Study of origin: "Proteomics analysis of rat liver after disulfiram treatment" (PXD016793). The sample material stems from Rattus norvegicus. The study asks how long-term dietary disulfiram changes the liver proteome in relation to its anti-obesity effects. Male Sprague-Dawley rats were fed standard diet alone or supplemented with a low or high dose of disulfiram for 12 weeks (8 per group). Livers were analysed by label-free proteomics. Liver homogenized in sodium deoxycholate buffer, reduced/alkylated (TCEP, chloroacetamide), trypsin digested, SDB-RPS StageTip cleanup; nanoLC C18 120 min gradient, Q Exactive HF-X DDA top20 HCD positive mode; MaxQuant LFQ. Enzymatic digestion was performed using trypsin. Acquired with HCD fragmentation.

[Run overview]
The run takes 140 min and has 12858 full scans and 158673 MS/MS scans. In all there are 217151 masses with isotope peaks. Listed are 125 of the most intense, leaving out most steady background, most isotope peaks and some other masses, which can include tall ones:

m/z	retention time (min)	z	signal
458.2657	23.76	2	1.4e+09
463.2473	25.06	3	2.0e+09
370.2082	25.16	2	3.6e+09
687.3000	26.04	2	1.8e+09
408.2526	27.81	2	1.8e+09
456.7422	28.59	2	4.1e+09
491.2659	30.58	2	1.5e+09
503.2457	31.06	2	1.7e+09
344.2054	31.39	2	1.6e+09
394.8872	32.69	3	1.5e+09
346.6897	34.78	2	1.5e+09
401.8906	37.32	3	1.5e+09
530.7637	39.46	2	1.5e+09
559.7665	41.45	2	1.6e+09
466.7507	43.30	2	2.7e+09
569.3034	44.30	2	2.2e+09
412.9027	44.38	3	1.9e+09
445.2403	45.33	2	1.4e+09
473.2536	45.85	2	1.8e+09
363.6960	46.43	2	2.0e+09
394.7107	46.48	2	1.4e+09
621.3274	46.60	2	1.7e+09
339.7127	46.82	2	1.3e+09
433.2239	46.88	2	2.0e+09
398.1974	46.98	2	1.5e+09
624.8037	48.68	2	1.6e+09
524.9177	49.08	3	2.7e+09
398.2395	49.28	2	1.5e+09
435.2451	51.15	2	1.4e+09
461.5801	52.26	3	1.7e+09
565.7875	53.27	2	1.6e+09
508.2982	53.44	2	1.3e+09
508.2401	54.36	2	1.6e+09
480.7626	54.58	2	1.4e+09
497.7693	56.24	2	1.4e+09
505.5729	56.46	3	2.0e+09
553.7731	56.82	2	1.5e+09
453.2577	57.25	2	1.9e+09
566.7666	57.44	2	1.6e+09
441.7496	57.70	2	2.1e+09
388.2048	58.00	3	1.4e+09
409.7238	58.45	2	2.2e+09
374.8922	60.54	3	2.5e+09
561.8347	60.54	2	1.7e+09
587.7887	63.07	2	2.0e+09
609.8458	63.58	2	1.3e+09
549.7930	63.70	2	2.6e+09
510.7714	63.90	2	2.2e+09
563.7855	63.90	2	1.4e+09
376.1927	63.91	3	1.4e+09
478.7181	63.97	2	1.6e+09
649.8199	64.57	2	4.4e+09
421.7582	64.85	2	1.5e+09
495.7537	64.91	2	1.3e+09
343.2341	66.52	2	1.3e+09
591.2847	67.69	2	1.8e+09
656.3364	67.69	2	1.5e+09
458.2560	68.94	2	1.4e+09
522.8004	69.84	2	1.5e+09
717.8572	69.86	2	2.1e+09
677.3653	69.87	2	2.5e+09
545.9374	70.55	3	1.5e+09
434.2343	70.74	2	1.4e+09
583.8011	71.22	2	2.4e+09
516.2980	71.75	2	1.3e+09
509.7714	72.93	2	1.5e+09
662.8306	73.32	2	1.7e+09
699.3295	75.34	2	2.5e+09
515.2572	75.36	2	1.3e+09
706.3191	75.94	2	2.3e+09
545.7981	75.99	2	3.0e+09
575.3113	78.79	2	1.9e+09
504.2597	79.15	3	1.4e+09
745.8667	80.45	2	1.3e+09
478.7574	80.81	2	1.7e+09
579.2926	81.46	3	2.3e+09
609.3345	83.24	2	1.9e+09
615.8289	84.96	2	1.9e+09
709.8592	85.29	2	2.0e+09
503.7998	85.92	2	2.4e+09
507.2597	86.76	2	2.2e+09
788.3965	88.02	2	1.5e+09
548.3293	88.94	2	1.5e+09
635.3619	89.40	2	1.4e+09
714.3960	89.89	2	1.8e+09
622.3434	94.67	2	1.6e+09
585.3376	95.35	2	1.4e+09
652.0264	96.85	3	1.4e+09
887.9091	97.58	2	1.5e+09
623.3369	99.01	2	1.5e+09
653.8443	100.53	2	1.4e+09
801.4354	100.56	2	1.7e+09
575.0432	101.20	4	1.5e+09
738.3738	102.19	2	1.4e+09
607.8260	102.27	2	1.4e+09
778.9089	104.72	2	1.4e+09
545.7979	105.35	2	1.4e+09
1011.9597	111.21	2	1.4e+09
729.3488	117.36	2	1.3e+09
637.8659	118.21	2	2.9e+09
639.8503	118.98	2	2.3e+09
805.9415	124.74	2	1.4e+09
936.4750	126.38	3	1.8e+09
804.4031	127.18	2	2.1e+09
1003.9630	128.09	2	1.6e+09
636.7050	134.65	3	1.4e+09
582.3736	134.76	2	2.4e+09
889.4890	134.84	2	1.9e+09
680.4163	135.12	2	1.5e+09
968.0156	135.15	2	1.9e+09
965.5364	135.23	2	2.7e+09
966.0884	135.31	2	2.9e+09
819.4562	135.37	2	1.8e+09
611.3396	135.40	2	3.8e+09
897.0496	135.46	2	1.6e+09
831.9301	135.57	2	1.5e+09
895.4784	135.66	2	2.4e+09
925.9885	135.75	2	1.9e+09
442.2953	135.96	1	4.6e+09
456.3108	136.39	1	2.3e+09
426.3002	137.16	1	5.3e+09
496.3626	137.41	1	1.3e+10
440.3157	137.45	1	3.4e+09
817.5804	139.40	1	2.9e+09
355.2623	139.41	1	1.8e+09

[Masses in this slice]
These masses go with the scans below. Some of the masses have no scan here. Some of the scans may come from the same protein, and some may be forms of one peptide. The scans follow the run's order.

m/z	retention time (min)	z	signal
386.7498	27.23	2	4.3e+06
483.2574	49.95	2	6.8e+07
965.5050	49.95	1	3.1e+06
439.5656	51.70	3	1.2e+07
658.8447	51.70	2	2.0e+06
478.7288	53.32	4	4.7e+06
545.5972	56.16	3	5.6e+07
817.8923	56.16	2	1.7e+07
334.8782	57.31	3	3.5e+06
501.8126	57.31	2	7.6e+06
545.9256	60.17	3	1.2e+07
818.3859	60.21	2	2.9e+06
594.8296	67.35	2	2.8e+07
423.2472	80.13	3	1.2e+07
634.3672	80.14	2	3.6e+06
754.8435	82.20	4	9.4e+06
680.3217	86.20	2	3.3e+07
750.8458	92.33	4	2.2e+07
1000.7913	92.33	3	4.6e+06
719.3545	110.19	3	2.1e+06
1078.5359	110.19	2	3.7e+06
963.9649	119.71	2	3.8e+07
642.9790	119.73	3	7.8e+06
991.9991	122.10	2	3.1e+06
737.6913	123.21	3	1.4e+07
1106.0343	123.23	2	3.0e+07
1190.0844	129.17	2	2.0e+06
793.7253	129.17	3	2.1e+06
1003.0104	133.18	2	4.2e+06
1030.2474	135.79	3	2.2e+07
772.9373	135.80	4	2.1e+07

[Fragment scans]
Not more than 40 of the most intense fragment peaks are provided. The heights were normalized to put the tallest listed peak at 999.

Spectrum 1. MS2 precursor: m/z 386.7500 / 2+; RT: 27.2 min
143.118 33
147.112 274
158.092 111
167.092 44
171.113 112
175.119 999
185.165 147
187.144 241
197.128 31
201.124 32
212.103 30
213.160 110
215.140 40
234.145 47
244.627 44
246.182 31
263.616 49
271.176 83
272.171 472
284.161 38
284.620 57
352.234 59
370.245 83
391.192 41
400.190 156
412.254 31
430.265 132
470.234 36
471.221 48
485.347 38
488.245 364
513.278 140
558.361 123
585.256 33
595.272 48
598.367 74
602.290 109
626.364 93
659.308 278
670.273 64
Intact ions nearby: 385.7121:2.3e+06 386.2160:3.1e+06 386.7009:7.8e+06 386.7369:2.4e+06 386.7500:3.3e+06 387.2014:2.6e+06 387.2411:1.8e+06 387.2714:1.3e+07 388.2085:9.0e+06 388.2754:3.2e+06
Peptide: TLKPSVK - 0.90
From: Serine racemase (Srr, Q76EQ0)
Fragment matches: y1 147.11, a2 187.14, b2-H2O 197.13, b2 215.14, y2 246.18, y5-NH3 2+ 271.18, y4-H2O 412.25, y4 430.27, y5 558.36

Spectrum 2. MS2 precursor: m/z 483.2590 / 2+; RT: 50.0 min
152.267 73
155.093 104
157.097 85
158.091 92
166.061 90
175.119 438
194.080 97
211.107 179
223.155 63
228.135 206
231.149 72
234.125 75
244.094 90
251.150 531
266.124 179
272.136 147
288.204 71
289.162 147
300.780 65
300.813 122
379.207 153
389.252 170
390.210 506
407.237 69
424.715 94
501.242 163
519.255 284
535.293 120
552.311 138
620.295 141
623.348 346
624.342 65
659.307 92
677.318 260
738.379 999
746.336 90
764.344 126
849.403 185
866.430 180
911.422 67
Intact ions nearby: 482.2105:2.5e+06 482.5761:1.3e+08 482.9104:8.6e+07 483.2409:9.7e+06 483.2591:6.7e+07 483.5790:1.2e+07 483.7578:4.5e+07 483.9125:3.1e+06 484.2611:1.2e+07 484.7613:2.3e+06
Peptide: VQDAYTLR - 0.90
From: Histidine ammonia-lyase (Hal, P21213)
Fragment matches: y1-NH3 158.09, y1 175.12, b2-NH3 211.11, b2 228.14, QD internal 244.09, y2 288.20, y3 389.25, y7-H2O 2+ 424.72, y4-NH3 535.29, y4 552.31, y5 623.35, y6 738.38, y7-NH3 849.40, y7 866.43
Likely co-fragmented peptide: GVLHQFSGTETNR [z=3] - b2 157.10, y2 289.16, y3 390.21, b4 407.24, y4 519.26, y6 677.32, y8 911.42

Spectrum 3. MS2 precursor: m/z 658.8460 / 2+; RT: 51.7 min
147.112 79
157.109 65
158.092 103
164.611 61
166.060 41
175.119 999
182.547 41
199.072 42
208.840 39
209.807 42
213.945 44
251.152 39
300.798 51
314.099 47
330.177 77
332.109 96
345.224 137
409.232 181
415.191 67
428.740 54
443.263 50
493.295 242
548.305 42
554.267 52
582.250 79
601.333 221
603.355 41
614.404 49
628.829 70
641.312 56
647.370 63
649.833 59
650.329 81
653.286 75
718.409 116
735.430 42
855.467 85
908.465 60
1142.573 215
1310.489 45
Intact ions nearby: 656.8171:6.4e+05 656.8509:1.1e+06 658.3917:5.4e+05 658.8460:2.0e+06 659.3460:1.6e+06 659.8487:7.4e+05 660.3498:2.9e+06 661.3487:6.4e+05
Peptide: DTDIHAVRPHR - 0.99
From: Histidine ammonia-lyase (Hal, P21213)
Fragment matches: y1-H2O 157.11, y1-NH3 158.09, y1 175.12, b2-H2O 199.07, IH internal 251.15, b3-H2O 314.10, b3 332.11, y3 409.23, y8 2+ 493.30, y4-NH3 548.31, b5 582.25, y10 2+ 601.33, y5-NH3 647.37, precursor-H2O 2+ 649.83, precursor-NH3 2+ 650.33, b6 653.29, y6-NH3 718.41, y6 735.43, y7-NH3 855.47, b8 908.47, b10 1142.57

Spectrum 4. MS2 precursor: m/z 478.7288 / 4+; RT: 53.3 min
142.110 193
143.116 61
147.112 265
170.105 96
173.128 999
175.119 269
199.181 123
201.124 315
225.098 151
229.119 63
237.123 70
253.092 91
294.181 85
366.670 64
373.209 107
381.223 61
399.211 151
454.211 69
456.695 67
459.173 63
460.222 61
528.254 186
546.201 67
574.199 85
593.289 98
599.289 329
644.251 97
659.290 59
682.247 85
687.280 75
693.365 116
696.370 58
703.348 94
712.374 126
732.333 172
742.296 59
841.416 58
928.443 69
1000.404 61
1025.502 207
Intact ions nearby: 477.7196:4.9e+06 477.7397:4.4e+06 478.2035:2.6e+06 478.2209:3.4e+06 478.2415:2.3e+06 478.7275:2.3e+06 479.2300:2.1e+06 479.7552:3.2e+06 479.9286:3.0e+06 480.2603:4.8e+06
Peptide: SLLD(-h2o)SDHHPSEIAESHR - 0.40; else SLLDSD(-h2o)HHPSEIAESHR - 0.40; else SLLDS(-h2o)DHHPSEIAESHR - 0.10
The fragments leave the site open.
From: Histidine ammonia-lyase (Hal, P21213)
Fragment matches, assuming the first: a2 173.13, y1 175.12, b2 201.12, SH internal 225.10, DH internal 253.09, b7-H2O 2+ 366.67, y3 399.21, y4 528.25, y5 599.29, y6 712.37, b7-H2O 732.33, y7 841.42, y8 928.44, y9 1025.50

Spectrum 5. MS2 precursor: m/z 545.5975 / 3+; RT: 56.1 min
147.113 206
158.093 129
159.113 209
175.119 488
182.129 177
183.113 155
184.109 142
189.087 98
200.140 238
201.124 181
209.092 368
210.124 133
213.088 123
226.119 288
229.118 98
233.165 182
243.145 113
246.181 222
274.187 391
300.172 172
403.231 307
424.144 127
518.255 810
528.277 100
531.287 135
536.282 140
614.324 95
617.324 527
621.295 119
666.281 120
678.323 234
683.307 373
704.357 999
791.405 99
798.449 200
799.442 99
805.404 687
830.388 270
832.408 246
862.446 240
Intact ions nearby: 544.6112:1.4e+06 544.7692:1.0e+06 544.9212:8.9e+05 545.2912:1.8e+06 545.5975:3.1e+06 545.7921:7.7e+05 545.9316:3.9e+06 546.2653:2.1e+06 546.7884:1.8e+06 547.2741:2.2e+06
Peptide: NKPDNGGFTSVDEVR - 0.99
From: Histidine ammonia-lyase (Hal, P21213)
Fragment matches: y1-NH3 158.09, y1 175.12, TS internal 189.09, EV-CO internal 201.12, PD internal 213.09, b2-NH3 226.12, EV internal 229.12, b2 243.15, y2 274.19, y3 403.23, y4 518.26, y5 617.32, b7-NH3 666.28, b7 683.31, y6 704.36, y7 805.40

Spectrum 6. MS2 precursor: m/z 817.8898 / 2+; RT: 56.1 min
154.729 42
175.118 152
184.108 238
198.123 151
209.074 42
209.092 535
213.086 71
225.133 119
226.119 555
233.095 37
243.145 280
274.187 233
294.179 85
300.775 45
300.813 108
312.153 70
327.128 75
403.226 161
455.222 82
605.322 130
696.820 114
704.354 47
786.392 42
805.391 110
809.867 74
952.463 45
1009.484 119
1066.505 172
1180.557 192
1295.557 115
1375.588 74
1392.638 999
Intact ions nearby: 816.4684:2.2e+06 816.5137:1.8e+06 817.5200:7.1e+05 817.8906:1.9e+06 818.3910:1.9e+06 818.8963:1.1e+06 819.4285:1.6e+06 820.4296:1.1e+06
The same neutral mass as scan 5, in a different charge state and at about the same time. The peaks in common include that scan's b2, y1, y2, y3, y6 and y7.
Peptide: NKPDNGGFTSVDEVR - 0.99
From: Histidine ammonia-lyase (Hal, P21213)
Fragment matches: y1 175.12, PD internal 213.09, b2-H2O 225.13, b2-NH3 226.12, b2 243.15, y2 274.19, PDN internal 327.13, y3 403.23, b4 455.22, y13 2+ 696.82, y6 704.35, y7 805.39, y8 952.46, y9 1009.48, y10 1066.51, y11 1180.56, y13-NH3 1375.59, y13 1392.64

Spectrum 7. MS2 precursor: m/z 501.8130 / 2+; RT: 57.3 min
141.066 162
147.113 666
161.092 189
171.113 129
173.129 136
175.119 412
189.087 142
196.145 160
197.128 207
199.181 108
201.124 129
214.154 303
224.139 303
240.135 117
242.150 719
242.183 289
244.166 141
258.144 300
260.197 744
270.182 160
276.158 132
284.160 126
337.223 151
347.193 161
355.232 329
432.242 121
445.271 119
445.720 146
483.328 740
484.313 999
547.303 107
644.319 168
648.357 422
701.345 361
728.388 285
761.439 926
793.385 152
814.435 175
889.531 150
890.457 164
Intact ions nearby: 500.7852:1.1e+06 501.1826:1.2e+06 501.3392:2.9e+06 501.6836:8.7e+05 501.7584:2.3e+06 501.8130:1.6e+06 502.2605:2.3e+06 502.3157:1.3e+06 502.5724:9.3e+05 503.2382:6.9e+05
Peptide: IKLTSIAEK - 0.99
From: Histidine ammonia-lyase (Hal, P21213)
Fragment matches: y1 147.11, b2 242.18, y2-H2O 258.14, y2 276.16, y3 347.19, b7-H2O 2+ 355.23, y8 2+ 445.27, y5 547.30, y6 648.36, y7 761.44, y8 889.53

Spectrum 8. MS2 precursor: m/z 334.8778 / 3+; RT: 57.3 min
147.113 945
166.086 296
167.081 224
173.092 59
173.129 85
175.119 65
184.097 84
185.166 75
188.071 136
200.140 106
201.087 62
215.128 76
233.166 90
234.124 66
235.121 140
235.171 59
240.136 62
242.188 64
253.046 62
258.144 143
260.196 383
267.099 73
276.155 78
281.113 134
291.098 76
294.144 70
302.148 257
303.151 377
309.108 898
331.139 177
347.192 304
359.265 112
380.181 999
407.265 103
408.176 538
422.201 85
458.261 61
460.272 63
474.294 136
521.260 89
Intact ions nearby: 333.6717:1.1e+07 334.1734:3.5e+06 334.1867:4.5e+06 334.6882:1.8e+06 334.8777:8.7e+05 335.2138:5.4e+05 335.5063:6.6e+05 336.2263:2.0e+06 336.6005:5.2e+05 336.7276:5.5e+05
Same neutral mass as scan 7, in a different charge state and at about the same time. Recurring here: that scan's b2, y1, y2 and y3.
Peptide: IKLTSIAEK - 0.99
From: Histidine ammonia-lyase (Hal, P21213)
Fragment matches: y1 147.11, b2 242.19, y2-H2O 258.14, y2 276.16, y3 347.19, y4 460.27

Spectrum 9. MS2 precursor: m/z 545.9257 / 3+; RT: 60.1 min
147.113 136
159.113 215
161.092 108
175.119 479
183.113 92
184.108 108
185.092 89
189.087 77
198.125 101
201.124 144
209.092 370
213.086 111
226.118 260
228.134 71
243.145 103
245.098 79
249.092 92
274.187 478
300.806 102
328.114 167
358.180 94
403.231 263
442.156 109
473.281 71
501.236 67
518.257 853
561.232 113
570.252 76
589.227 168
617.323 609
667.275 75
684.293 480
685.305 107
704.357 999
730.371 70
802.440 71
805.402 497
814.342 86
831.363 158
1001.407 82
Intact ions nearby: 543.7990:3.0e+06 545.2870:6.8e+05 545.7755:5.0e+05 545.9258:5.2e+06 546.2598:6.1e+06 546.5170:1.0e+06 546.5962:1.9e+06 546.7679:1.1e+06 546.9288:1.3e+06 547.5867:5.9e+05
Compared with scan 5, this peptide measures about 0.98 Da heavier. Recurring here: that scan's b2, y1, y2, y3, y4, y5, y6 and y7. Moved by the same mass: scan 5's b7 to 684.29.
Peptide: NKPDN(deam)GGFTSVDEVR - 0.95
From: Histidine ammonia-lyase (Hal, P21213)
Fragment matches: TS-CO internal 161.09, y1 175.12, PD-CO internal 185.09, TS internal 189.09, PD internal 213.09, b2-NH3 226.12, b2 243.15, y2 274.19, PDN(deam) internal 328.11, y3 403.23, PDN(deam)GG internal 442.16, y4 518.26, b5 570.25, PDN(deam)GGF internal 589.23, y5 617.32, b7 684.29, y6 704.36, y7 805.40, b8-NH3 814.34, b8 831.36

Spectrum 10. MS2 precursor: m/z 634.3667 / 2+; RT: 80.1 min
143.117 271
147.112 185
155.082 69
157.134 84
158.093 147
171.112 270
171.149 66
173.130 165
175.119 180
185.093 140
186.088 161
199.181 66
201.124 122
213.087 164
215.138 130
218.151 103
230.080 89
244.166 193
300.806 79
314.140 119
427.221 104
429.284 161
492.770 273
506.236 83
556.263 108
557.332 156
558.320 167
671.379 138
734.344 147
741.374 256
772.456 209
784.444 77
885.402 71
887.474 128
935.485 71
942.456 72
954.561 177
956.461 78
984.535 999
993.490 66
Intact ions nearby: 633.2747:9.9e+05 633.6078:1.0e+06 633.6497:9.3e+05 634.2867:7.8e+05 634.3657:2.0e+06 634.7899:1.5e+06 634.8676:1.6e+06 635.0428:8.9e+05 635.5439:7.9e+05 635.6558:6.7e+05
Peptide: GLIPDTLEGKPK - 0.99
From: Serine racemase (Srr, Q76EQ0)
Fragment matches: a2 143.12, y1 147.11, b2 171.11, PD-CO internal 185.09, PD internal 213.09, TL internal 215.14, y2 244.17, IPDT internal 427.22, y4 429.28, y9 2+ 492.77, PDTLE internal 556.26, y5 558.32, y7 772.46, y8 887.47, y9 984.54

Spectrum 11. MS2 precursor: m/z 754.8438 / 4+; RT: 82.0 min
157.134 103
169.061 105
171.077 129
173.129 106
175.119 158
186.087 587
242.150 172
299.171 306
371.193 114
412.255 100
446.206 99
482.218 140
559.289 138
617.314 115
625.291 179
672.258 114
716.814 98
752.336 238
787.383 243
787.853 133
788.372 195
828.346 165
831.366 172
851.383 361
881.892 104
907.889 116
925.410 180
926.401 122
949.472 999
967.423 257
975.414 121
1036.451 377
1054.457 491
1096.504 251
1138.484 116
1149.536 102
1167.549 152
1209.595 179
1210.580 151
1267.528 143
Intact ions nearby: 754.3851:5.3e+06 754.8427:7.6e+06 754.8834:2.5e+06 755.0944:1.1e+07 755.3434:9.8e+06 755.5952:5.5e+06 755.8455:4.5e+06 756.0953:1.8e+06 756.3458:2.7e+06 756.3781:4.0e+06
Peptide: ALC(cam)HPSSVDSLSTSAATEDHVSM(ox)GGWAAR - 0.90
From: Histidine ammonia-lyase (Hal, P21213)
Fragment matches: a2 157.13, y1 175.12, PSSV internal 371.19, b4 482.22, y6 617.31, y13 2+ 716.81, y14 2+ 752.34, y8-CH4SO 787.38, y15 2+ 787.85, y16 2+ 831.37, y8 851.38, y17 2+ 881.89, y18 2+ 925.41, b9 967.42, b10-H2O 1036.45, b10 1054.46, b11-H2O 1149.54, b11 1167.55
Likely co-fragmented peptide: GQILM(ox)PNIGYGSNK [z=2] - b2 186.09, b3 299.17, b4 412.26, b5 559.29, y6 625.29, y9 949.47, y10 1096.50, y11 1209.60

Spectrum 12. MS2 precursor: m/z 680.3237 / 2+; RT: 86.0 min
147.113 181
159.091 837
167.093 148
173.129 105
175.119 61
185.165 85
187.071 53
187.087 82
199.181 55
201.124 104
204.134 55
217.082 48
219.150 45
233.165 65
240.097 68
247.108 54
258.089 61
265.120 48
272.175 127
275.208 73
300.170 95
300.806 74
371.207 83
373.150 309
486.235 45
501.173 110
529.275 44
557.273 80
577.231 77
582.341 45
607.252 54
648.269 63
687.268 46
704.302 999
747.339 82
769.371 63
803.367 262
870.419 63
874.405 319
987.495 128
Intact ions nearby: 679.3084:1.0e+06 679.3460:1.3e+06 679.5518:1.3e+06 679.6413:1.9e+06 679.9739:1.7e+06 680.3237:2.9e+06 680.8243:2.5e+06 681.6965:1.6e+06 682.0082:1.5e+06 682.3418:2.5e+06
Peptide: GEWLAVPC(cam)QDGK - 0.99
From: Histidine ammonia-lyase (Hal, P21213)
Fragment matches: y1 147.11, immonium W 159.09, b2 187.07, y2 204.13, PC(cam) internal 258.09, WL-CO internal 272.18, WL internal 300.17, WLA internal 371.21, b3 373.15, b4 486.24, PC(cam)QD internal 501.17, a5 529.28, b5 557.27, y5 607.25, y6-NH3 687.27, y6 704.30, y7 803.37, y8 874.41, y9 987.50

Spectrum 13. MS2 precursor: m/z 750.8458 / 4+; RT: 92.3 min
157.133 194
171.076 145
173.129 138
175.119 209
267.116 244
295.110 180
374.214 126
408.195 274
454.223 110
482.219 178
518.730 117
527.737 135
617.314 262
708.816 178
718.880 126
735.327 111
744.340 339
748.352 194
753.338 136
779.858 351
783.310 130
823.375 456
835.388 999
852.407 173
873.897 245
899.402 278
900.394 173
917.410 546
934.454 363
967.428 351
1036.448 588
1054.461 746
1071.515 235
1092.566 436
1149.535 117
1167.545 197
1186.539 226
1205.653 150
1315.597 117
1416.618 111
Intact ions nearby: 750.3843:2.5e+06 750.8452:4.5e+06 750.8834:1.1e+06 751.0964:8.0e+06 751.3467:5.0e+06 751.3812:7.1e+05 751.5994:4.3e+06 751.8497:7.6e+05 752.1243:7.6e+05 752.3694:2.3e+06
Against scan 11, the neutral mass is about 15.99 Da lighter. The peaks in common include that scan's b4, b9, b10, b11, y1 and y6. Shifted by that mass, divided by the ion's charge: that scan's y8 to 835.39, y13 2+ to 708.82, y14 2+ to 744.34, y15 2+ to 779.86, y16 2+ to 823.38.
Peptide: ALC(cam)HPSSVDSLSTSAATEDHVSMGGWAAR - 0.99
From: Histidine ammonia-lyase (Hal, P21213)
Fragment matches: a2 157.13, y1 175.12, a4 454.22, b4 482.22, b10-H2O 2+ 518.73, b10 2+ 527.74, y6 617.31, y13 2+ 708.82, b7-H2O 735.33, y14 2+ 744.34, y7 748.35, b7 753.34, y15 2+ 779.86, y16 2+ 823.38, y8 835.39, b8 852.41, y17 2+ 873.90, y18 2+ 917.41, y9 934.45, b9 967.43, b10-H2O 1036.45, b10 1054.46, y10 1071.52, b11-H2O 1149.54, b11 1167.55, y11 1186.54, y12 1315.60, y13 1416.62

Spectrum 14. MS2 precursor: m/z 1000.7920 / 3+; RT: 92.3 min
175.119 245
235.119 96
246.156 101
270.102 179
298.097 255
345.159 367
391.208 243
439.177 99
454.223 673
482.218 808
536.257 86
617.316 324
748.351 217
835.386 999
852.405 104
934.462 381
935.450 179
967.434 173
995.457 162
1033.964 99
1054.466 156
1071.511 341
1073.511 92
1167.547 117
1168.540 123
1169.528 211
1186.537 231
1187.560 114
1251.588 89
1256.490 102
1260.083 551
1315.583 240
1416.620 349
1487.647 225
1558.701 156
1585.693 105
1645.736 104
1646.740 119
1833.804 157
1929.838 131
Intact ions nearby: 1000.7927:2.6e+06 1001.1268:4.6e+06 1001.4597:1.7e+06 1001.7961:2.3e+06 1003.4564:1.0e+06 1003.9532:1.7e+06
The same neutral mass as scan 13, in a different charge state and at about the same time. The peaks in common include scan 13's y6, y7, y8, y9, y10, y11, y12 and y13.
Peptide: ALC(cam)HPSSVDSLSTSAATEDHVSMGGWAAR - 0.99
From: Histidine ammonia-lyase (Hal, P21213)
Fragment matches: y1 175.12, HP internal 235.12, y2 246.16, C(cam)H-CO internal 270.10, C(cam)H internal 298.10, b3 345.16, a4 454.22, b4 482.22, y10 2+ 536.26, y6 617.32, y7 748.35, y8 835.39, b8 852.41, y9 934.46, b9 967.43, b20 2+ 1033.96, b10 1054.47, y10 1071.51, b11 1167.55, y11-H2O 1168.54, y11-NH3 1169.53, y11 1186.54, y25-NH3 2+ 1251.59, y25 2+ 1260.08, y12 1315.58, y13 1416.62, y14 1487.65, y15 1558.70, y16 1645.74, y16 M+1 1646.74, y18 1833.80, b19 1929.84

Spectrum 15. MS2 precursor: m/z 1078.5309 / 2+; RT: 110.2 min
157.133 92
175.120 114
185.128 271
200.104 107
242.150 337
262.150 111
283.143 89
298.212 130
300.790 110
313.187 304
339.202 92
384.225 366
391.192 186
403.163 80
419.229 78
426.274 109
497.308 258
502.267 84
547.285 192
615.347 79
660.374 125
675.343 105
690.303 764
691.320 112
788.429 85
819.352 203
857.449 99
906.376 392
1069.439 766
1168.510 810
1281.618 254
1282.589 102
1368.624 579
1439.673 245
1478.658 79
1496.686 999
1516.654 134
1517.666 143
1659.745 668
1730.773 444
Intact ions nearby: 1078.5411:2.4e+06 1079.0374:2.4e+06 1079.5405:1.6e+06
Peptide: LAIQAYGASIVYSEPSDESR - 0.99
From: Serine racemase (Srr, Q76EQ0)
Fragment matches: a2 157.13, y1 175.12, b2 185.13, QA internal 200.10, IQ internal 242.15, y2 262.15, b3 298.21, AIQ internal 313.19, AIQA internal 384.23, y3 391.19, b4 426.27, b5 497.31, b6 660.37, y6 690.30, b8 788.43, y7 819.35, b9-H2O 857.45, y8 906.38, y9 1069.44, y10 1168.51, y12 1368.62, y13 1439.67, y14-H2O 1478.66, y14 1496.69, y15 1659.75, y16 1730.77

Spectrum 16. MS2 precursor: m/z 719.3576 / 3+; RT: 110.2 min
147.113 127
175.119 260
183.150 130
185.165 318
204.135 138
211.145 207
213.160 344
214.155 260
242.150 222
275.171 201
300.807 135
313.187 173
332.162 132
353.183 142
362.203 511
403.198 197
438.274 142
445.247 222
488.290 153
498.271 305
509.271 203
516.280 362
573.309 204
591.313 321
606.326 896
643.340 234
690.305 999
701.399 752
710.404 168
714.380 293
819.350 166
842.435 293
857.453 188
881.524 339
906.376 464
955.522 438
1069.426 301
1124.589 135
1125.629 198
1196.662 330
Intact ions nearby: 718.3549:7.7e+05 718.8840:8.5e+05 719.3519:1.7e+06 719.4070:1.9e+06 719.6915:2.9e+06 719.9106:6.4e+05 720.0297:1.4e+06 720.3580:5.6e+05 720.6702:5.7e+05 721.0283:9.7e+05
Same neutral mass as scan 15, in a different charge state and at about the same time. Shared peaks include that scan's y1, y6, y7, y8 and y9.
Peptide: LAIQAYGASIVYSEPSDESR - 0.90
From: Serine racemase (Srr, Q76EQ0)
Fragment matches: y1 175.12, AIQ internal 313.19, b6-NH3 643.34, y6 690.31, y7 819.35, b9-H2O 857.45, y8 906.38, y9 1069.43

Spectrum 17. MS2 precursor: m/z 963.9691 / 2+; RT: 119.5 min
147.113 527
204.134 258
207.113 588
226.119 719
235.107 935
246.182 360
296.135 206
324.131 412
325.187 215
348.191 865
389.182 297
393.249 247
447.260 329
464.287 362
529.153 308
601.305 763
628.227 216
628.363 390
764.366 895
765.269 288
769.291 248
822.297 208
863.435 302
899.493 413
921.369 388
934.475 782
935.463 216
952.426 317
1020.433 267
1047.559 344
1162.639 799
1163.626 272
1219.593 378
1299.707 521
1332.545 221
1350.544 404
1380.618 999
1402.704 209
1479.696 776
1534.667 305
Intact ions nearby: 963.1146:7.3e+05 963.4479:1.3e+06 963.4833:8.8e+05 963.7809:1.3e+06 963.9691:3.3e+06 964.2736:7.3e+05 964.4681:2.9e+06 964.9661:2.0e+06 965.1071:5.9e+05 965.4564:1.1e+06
Peptide: C(cam)C(cam)PQ(-nh3)VHGVVNDTIAFVK - 0.70
From: Histidine ammonia-lyase (Hal, P21213), if the peptide is right
Fragment matches: y1 147.11, y2 246.18, y3 393.25, y4-NH3 447.26, y4 464.29, b4 529.15, PQ(-nh3)VHGV internal 601.31, b5 628.23, b6 765.27, b7 822.30, b8 921.37, b9 1020.43, y11 1162.64, y12 1299.71, b12-H2O 1332.55, b12 1350.54, b14 1534.67

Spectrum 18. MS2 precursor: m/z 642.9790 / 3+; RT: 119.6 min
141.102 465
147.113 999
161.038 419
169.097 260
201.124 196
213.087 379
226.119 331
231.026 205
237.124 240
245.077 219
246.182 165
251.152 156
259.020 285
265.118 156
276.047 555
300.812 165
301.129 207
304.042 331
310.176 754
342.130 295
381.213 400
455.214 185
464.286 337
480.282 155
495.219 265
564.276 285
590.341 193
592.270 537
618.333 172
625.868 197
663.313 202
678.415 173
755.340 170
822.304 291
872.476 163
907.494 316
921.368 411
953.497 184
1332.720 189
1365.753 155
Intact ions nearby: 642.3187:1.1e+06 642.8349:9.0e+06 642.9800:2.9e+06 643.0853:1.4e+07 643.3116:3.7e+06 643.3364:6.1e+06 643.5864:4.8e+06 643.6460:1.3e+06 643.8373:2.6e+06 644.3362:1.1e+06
Peptide: C(cam)C(cam)PQ(-nh3)VHGVVNDTIAFVK - 0.35
From: Histidine ammonia-lyase (Hal, P21213), if the peptide is right
Fragment matches: y1 147.11, y2 246.18, y4 464.29, y6 678.42, b7 822.30, y8 907.49, b8 921.37

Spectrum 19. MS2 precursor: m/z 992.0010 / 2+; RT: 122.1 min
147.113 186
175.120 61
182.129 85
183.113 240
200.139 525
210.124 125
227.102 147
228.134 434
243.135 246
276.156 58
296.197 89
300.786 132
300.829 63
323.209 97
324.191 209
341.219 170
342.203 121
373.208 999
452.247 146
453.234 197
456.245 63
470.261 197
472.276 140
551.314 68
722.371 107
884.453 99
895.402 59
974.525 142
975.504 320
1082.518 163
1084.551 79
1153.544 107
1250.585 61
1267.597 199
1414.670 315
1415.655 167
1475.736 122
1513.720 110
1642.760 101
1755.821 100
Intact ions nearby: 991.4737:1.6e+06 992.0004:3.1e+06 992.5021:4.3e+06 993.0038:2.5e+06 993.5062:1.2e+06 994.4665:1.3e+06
Peptide: QVIEVFNASC(cam)LSYVPEK - 0.99
From: Histidine ammonia-lyase (Hal, P21213)
Fragment matches: y1 147.11, a2 200.14, b2-H2O 210.12, PE internal 227.10, b2 228.13, IE internal 243.14, y2 276.16, b3-H2O 323.21, b3-NH3 324.19, b3 341.22, VIE internal 342.20, y3 373.21, b4-H2O 452.25, b4-NH3 453.23, b4 470.26, y4 472.28, b5-H2O 551.31, y6 722.37, b8-NH3 884.45, y9 1082.52, y11 1267.60, y12 1414.67

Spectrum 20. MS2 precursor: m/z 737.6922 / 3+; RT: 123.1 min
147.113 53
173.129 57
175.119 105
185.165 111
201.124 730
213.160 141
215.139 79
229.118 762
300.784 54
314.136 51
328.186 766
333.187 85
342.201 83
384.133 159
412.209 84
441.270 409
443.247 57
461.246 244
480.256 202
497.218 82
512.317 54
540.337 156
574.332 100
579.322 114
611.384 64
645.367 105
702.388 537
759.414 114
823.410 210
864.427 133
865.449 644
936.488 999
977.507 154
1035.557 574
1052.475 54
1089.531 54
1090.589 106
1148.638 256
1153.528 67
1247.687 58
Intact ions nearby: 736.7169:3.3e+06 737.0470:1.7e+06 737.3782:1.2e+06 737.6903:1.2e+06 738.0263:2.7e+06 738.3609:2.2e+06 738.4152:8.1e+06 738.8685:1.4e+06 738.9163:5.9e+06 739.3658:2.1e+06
Peptide: DIITTELNSATDNPM(ox)VFASR - 0.99
From: Histidine ammonia-lyase (Hal, P21213)
Fragment matches: y1 175.12, a2 201.12, b2 229.12, y3 333.19, b3 342.20, y7 2+ 412.21, b4 443.25, y4 480.26, y5 579.32, y7-CH4SO 759.41, y7 823.41, y9 1052.48, y10-CH4SO 1089.53, y10 1153.53
Likely co-fragmented peptide: DIVLVAYGALGTQR [z=2] - b3 328.19, b4 441.27, y4 461.25, b5 540.34, y5 574.33, y6 645.37, y7 702.39, y8 865.45, y9 936.49, y10 1035.56, y11 1148.64

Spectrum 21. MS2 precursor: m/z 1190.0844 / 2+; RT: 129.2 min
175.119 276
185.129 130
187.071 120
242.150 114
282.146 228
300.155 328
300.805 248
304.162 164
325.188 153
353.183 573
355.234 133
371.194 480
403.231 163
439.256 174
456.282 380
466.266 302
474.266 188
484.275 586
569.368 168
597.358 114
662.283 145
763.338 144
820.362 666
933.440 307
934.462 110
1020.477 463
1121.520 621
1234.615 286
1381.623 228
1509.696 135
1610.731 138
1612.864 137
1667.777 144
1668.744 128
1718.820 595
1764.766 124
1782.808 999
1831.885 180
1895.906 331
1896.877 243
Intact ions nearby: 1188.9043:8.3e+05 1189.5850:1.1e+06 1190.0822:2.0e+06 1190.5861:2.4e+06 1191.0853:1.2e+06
Peptide: EGLALIN(deam)GTQM(ox)ITSLGC(cam)EAVER - 0.90
From: Histidine ammonia-lyase (Hal, P21213)
Fragment matches: y1 175.12, LA internal 185.13, b2 187.07, GLA internal 242.15, b3-H2O 282.15, b3 300.16, y2 304.16, b4-H2O 353.18, GLAL internal 355.23, b4 371.19, y3 403.23, a5 456.28, b5-H2O 466.27, y4 474.27, b5 484.28, a6 569.37, b6 597.36, y6 763.34, y7 820.36, y8 933.44, y9 1020.48, y10 1121.52, y11 1234.62, y12 1381.62, y13 1509.70, y14 1610.73, y15 1667.78, y16-H2O 1764.77, y16 1782.81, y17-CH4SO 1831.89, y17 1895.91

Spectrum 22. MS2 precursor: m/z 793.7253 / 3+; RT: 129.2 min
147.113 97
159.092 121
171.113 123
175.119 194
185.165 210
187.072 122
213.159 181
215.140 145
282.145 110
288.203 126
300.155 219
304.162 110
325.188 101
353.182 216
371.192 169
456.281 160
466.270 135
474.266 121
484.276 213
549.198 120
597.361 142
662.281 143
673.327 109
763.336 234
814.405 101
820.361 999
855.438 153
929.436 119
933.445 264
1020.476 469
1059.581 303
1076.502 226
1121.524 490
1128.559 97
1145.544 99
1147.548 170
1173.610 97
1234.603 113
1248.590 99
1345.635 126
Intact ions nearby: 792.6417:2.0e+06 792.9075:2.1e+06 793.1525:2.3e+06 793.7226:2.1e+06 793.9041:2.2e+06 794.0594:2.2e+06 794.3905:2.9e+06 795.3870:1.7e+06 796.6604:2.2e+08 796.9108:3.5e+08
The same neutral mass as scan 21, at another charge and at about the same time. The peaks in common include scan 21's y2, y4, y6, y7, y8, y9, y10 and y11.
Peptide: EGLALIN(deam)GTQM(ox)ITSLGC(cam)EAVER - 0.85; else EGLALINGTQ(deam)M(ox)ITSLGC(cam)EAVER - 0.05
The fragments leave the site open.
From: Histidine ammonia-lyase (Hal, P21213)
Fragment matches, assuming the first: GL internal 171.11, y1 175.12, b2 187.07, IT internal 215.14, b3-H2O 282.15, b3 300.16, y2 304.16, b4-H2O 353.18, b4 371.19, a5 456.28, b5-H2O 466.27, y4 474.27, b5 484.28, b6 597.36, y6 763.34, y7 820.36, y8 933.45, y9 1020.48, y10 1121.52, b11 1145.54, y11 1234.60

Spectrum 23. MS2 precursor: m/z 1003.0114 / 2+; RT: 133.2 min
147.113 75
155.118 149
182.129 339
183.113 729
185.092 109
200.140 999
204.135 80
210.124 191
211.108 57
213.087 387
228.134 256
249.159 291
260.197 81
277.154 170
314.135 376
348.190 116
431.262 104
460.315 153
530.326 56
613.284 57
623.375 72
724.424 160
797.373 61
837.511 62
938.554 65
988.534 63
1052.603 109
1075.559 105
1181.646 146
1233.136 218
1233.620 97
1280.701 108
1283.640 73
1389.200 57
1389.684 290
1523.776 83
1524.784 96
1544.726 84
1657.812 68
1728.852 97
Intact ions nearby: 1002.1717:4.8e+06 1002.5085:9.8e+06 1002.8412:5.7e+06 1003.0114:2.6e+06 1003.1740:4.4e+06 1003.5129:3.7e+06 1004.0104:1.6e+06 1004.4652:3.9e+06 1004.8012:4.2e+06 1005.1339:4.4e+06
Peptide: YIALD(-h2o)GDSLSTEDLVNLGK - 0.40; else YIALDGD(-h2o)SLSTEDLVNLGK - 0.40; else YIALDGDS(-h2o)LSTEDLVNLGK - 0.10
The fragments leave the site open.
From: Histidine ammonia-lyase (Hal, P21213)
Fragment matches, assuming the first: y1 147.11, y2 204.14, a2 249.16, b2 277.15, b3 348.19, y4 431.26, y5 530.33, y9 988.53, y10 1075.56, y15 1544.73, y16 1657.81, y17 1728.85

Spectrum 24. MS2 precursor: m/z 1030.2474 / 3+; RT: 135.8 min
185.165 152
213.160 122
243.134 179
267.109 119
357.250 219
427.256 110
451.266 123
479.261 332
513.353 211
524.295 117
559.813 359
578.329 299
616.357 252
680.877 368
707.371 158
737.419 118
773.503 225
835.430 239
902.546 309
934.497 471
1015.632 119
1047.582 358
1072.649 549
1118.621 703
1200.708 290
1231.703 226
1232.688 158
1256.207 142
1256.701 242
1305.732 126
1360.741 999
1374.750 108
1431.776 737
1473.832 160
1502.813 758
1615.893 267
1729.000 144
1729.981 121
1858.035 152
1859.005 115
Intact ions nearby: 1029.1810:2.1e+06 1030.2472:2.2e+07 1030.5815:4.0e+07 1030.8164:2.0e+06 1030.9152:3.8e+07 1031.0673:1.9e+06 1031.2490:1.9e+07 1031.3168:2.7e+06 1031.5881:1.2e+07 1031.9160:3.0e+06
Peptide: VIEHVEQVLAIELLAAC(cam)QGIEFLRPLK - 0.99
From: Histidine ammonia-lyase (Hal, P21213)
Fragment matches: a2 185.17, b2 213.16, IE internal 243.13, EH internal 267.11, y3 357.25, LAIE internal 427.26, a4 451.27, b4 479.26, y4 513.35, b9 2+ 524.30, b10 2+ 559.81, b5 578.33, b11 2+ 616.36, b12 2+ 680.88, b6 707.37, b13 2+ 737.42, y6 773.50, b7 835.43, y7 902.55, b8 934.50, y8 1015.63, b9 1047.58, y9 1072.65, b10 1118.62, y10 1200.71, b11 1231.70, y22 2+ 1256.21, y22 2+ M+1 1256.70, y23 2+ 1305.73, b12 1360.74, y12 1431.78, b13 1473.83, y13 1502.81, y14 1615.89, b16 1729.00, y16 1858.04

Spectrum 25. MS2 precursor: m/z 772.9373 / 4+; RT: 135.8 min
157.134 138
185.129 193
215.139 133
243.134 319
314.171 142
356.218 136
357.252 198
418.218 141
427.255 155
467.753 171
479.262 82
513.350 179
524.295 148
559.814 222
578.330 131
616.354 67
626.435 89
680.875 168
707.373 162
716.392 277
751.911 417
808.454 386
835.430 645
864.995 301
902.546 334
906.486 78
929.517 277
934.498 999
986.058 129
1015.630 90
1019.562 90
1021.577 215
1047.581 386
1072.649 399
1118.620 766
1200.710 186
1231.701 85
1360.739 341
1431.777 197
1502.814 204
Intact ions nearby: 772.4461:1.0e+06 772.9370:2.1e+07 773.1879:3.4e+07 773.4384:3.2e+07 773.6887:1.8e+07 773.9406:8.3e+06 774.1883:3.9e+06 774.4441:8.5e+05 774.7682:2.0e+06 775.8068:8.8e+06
The same neutral mass as scan 24, in a different charge state and at about the same time. The peaks in common include that scan's y3, y4, y7, y8, y9, y10, y12 and y13.
Peptide: VIEHVEQVLAIELLAAC(cam)QGIEFLRPLK - 0.99
From: Histidine ammonia-lyase (Hal, P21213)
Fragment matches: LA-CO internal 157.13, LA internal 185.13, IE-CO internal 215.14, IE internal 243.13, AIE internal 314.17, IEL internal 356.22, y3 357.25, b7 2+ 418.22, LAIE internal 427.26, b8 2+ 467.75, b4 479.26, y4 513.35, b9 2+ 524.30, b10 2+ 559.81, b5 578.33, b11 2+ 616.35, y5 626.44, b12 2+ 680.88, b6 707.37, y12 2+ 716.39, y13 2+ 751.91, y14 2+ 808.45, b7 835.43, b16 2+ 865.00, y7 902.55, y16 2+ 929.52, b8 934.50, y17 2+ 986.06, y8 1015.63, y18 2+ 1021.58, b9 1047.58, y9 1072.65, b10 1118.62, y10 1200.71, b11 1231.70, b12 1360.74, y12 1431.78, y13 1502.81

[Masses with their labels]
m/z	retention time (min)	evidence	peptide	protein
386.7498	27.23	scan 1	TLKPSVK	Srr
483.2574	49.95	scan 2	VQDAYTLR	Hal
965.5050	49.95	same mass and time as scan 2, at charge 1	VQDAYTLR	Hal
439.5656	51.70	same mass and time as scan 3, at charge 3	DTDIHAVRPHR	Hal
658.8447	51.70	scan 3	DTDIHAVRPHR	Hal
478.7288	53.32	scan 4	SLLD(-h2o)SDHHPSEIAESHR (site uncertain)	Hal
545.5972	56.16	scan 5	NKPDNGGFTSVDEVR	Hal
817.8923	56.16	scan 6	NKPDNGGFTSVDEVR	Hal
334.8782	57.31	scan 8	IKLTSIAEK	Hal
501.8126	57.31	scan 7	IKLTSIAEK	Hal
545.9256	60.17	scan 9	NKPDN(deam)GGFTSVDEVR	Hal
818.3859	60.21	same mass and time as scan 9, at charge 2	NKPDN(deam)GGFTSVDEVR	Hal
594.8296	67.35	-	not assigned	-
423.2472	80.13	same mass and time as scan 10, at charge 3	GLIPDTLEGKPK	Srr
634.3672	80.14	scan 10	GLIPDTLEGKPK	Srr
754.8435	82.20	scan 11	ALC(cam)HPSSVDSLSTSAATEDHVSM(ox)GGWAAR	Hal
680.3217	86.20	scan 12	GEWLAVPC(cam)QDGK	Hal
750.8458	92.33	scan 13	ALC(cam)HPSSVDSLSTSAATEDHVSMGGWAAR	Hal
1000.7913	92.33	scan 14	ALC(cam)HPSSVDSLSTSAATEDHVSMGGWAAR	Hal
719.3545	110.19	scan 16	LAIQAYGASIVYSEPSDESR	Srr
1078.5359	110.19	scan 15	LAIQAYGASIVYSEPSDESR	Srr
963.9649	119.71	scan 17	C(cam)C(cam)PQ(-nh3)VHGVVNDTIAFVK (uncertain)	Hal, if the peptide is right
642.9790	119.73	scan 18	C(cam)C(cam)PQ(-nh3)VHGVVNDTIAFVK (only a guess)	Hal, if the peptide is right
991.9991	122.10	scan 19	QVIEVFNASC(cam)LSYVPEK	Hal
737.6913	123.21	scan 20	DIITTELNSATDNPM(ox)VFASR	Hal
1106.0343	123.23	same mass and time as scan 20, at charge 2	DIITTELNSATDNPM(ox)VFASR	Hal
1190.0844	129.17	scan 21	EGLALIN(deam)GTQM(ox)ITSLGC(cam)EAVER	Hal
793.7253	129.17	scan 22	EGLALIN(deam)GTQM(ox)ITSLGC(cam)EAVER (site uncertain)	Hal
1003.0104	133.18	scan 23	YIALD(-h2o)GDSLSTEDLVNLGK (site uncertain)	Hal
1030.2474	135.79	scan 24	VIEHVEQVLAIELLAAC(cam)QGIEFLRPLK	Hal
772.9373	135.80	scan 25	VIEHVEQVLAIELLAAC(cam)QGIEFLRPLK	Hal

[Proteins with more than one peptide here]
- Scans 1, 10, 15 and 16: 3 peptides of Serine racemase (Srr, Q76EQ0). These scans cover residues 66-77, 116-135 and 199-205 of its 333 residues.
- Scans 2, 3, 4, 5, 6, 7, 8, 9, 11, 12, 13, 14, 19, 20, 21, 22, 23, 24 and 25: 12 peptides of Histidine ammonia-lyase (Hal, P21213). These scans cover residues 10-21, 38-52, 113-131, 136-144, 232-248, 301-322, 349-359, 370-386, 391-398, 416-435, 512-540 and 545-571 of its 657 residues. Scans 17 and 18 may belong here too.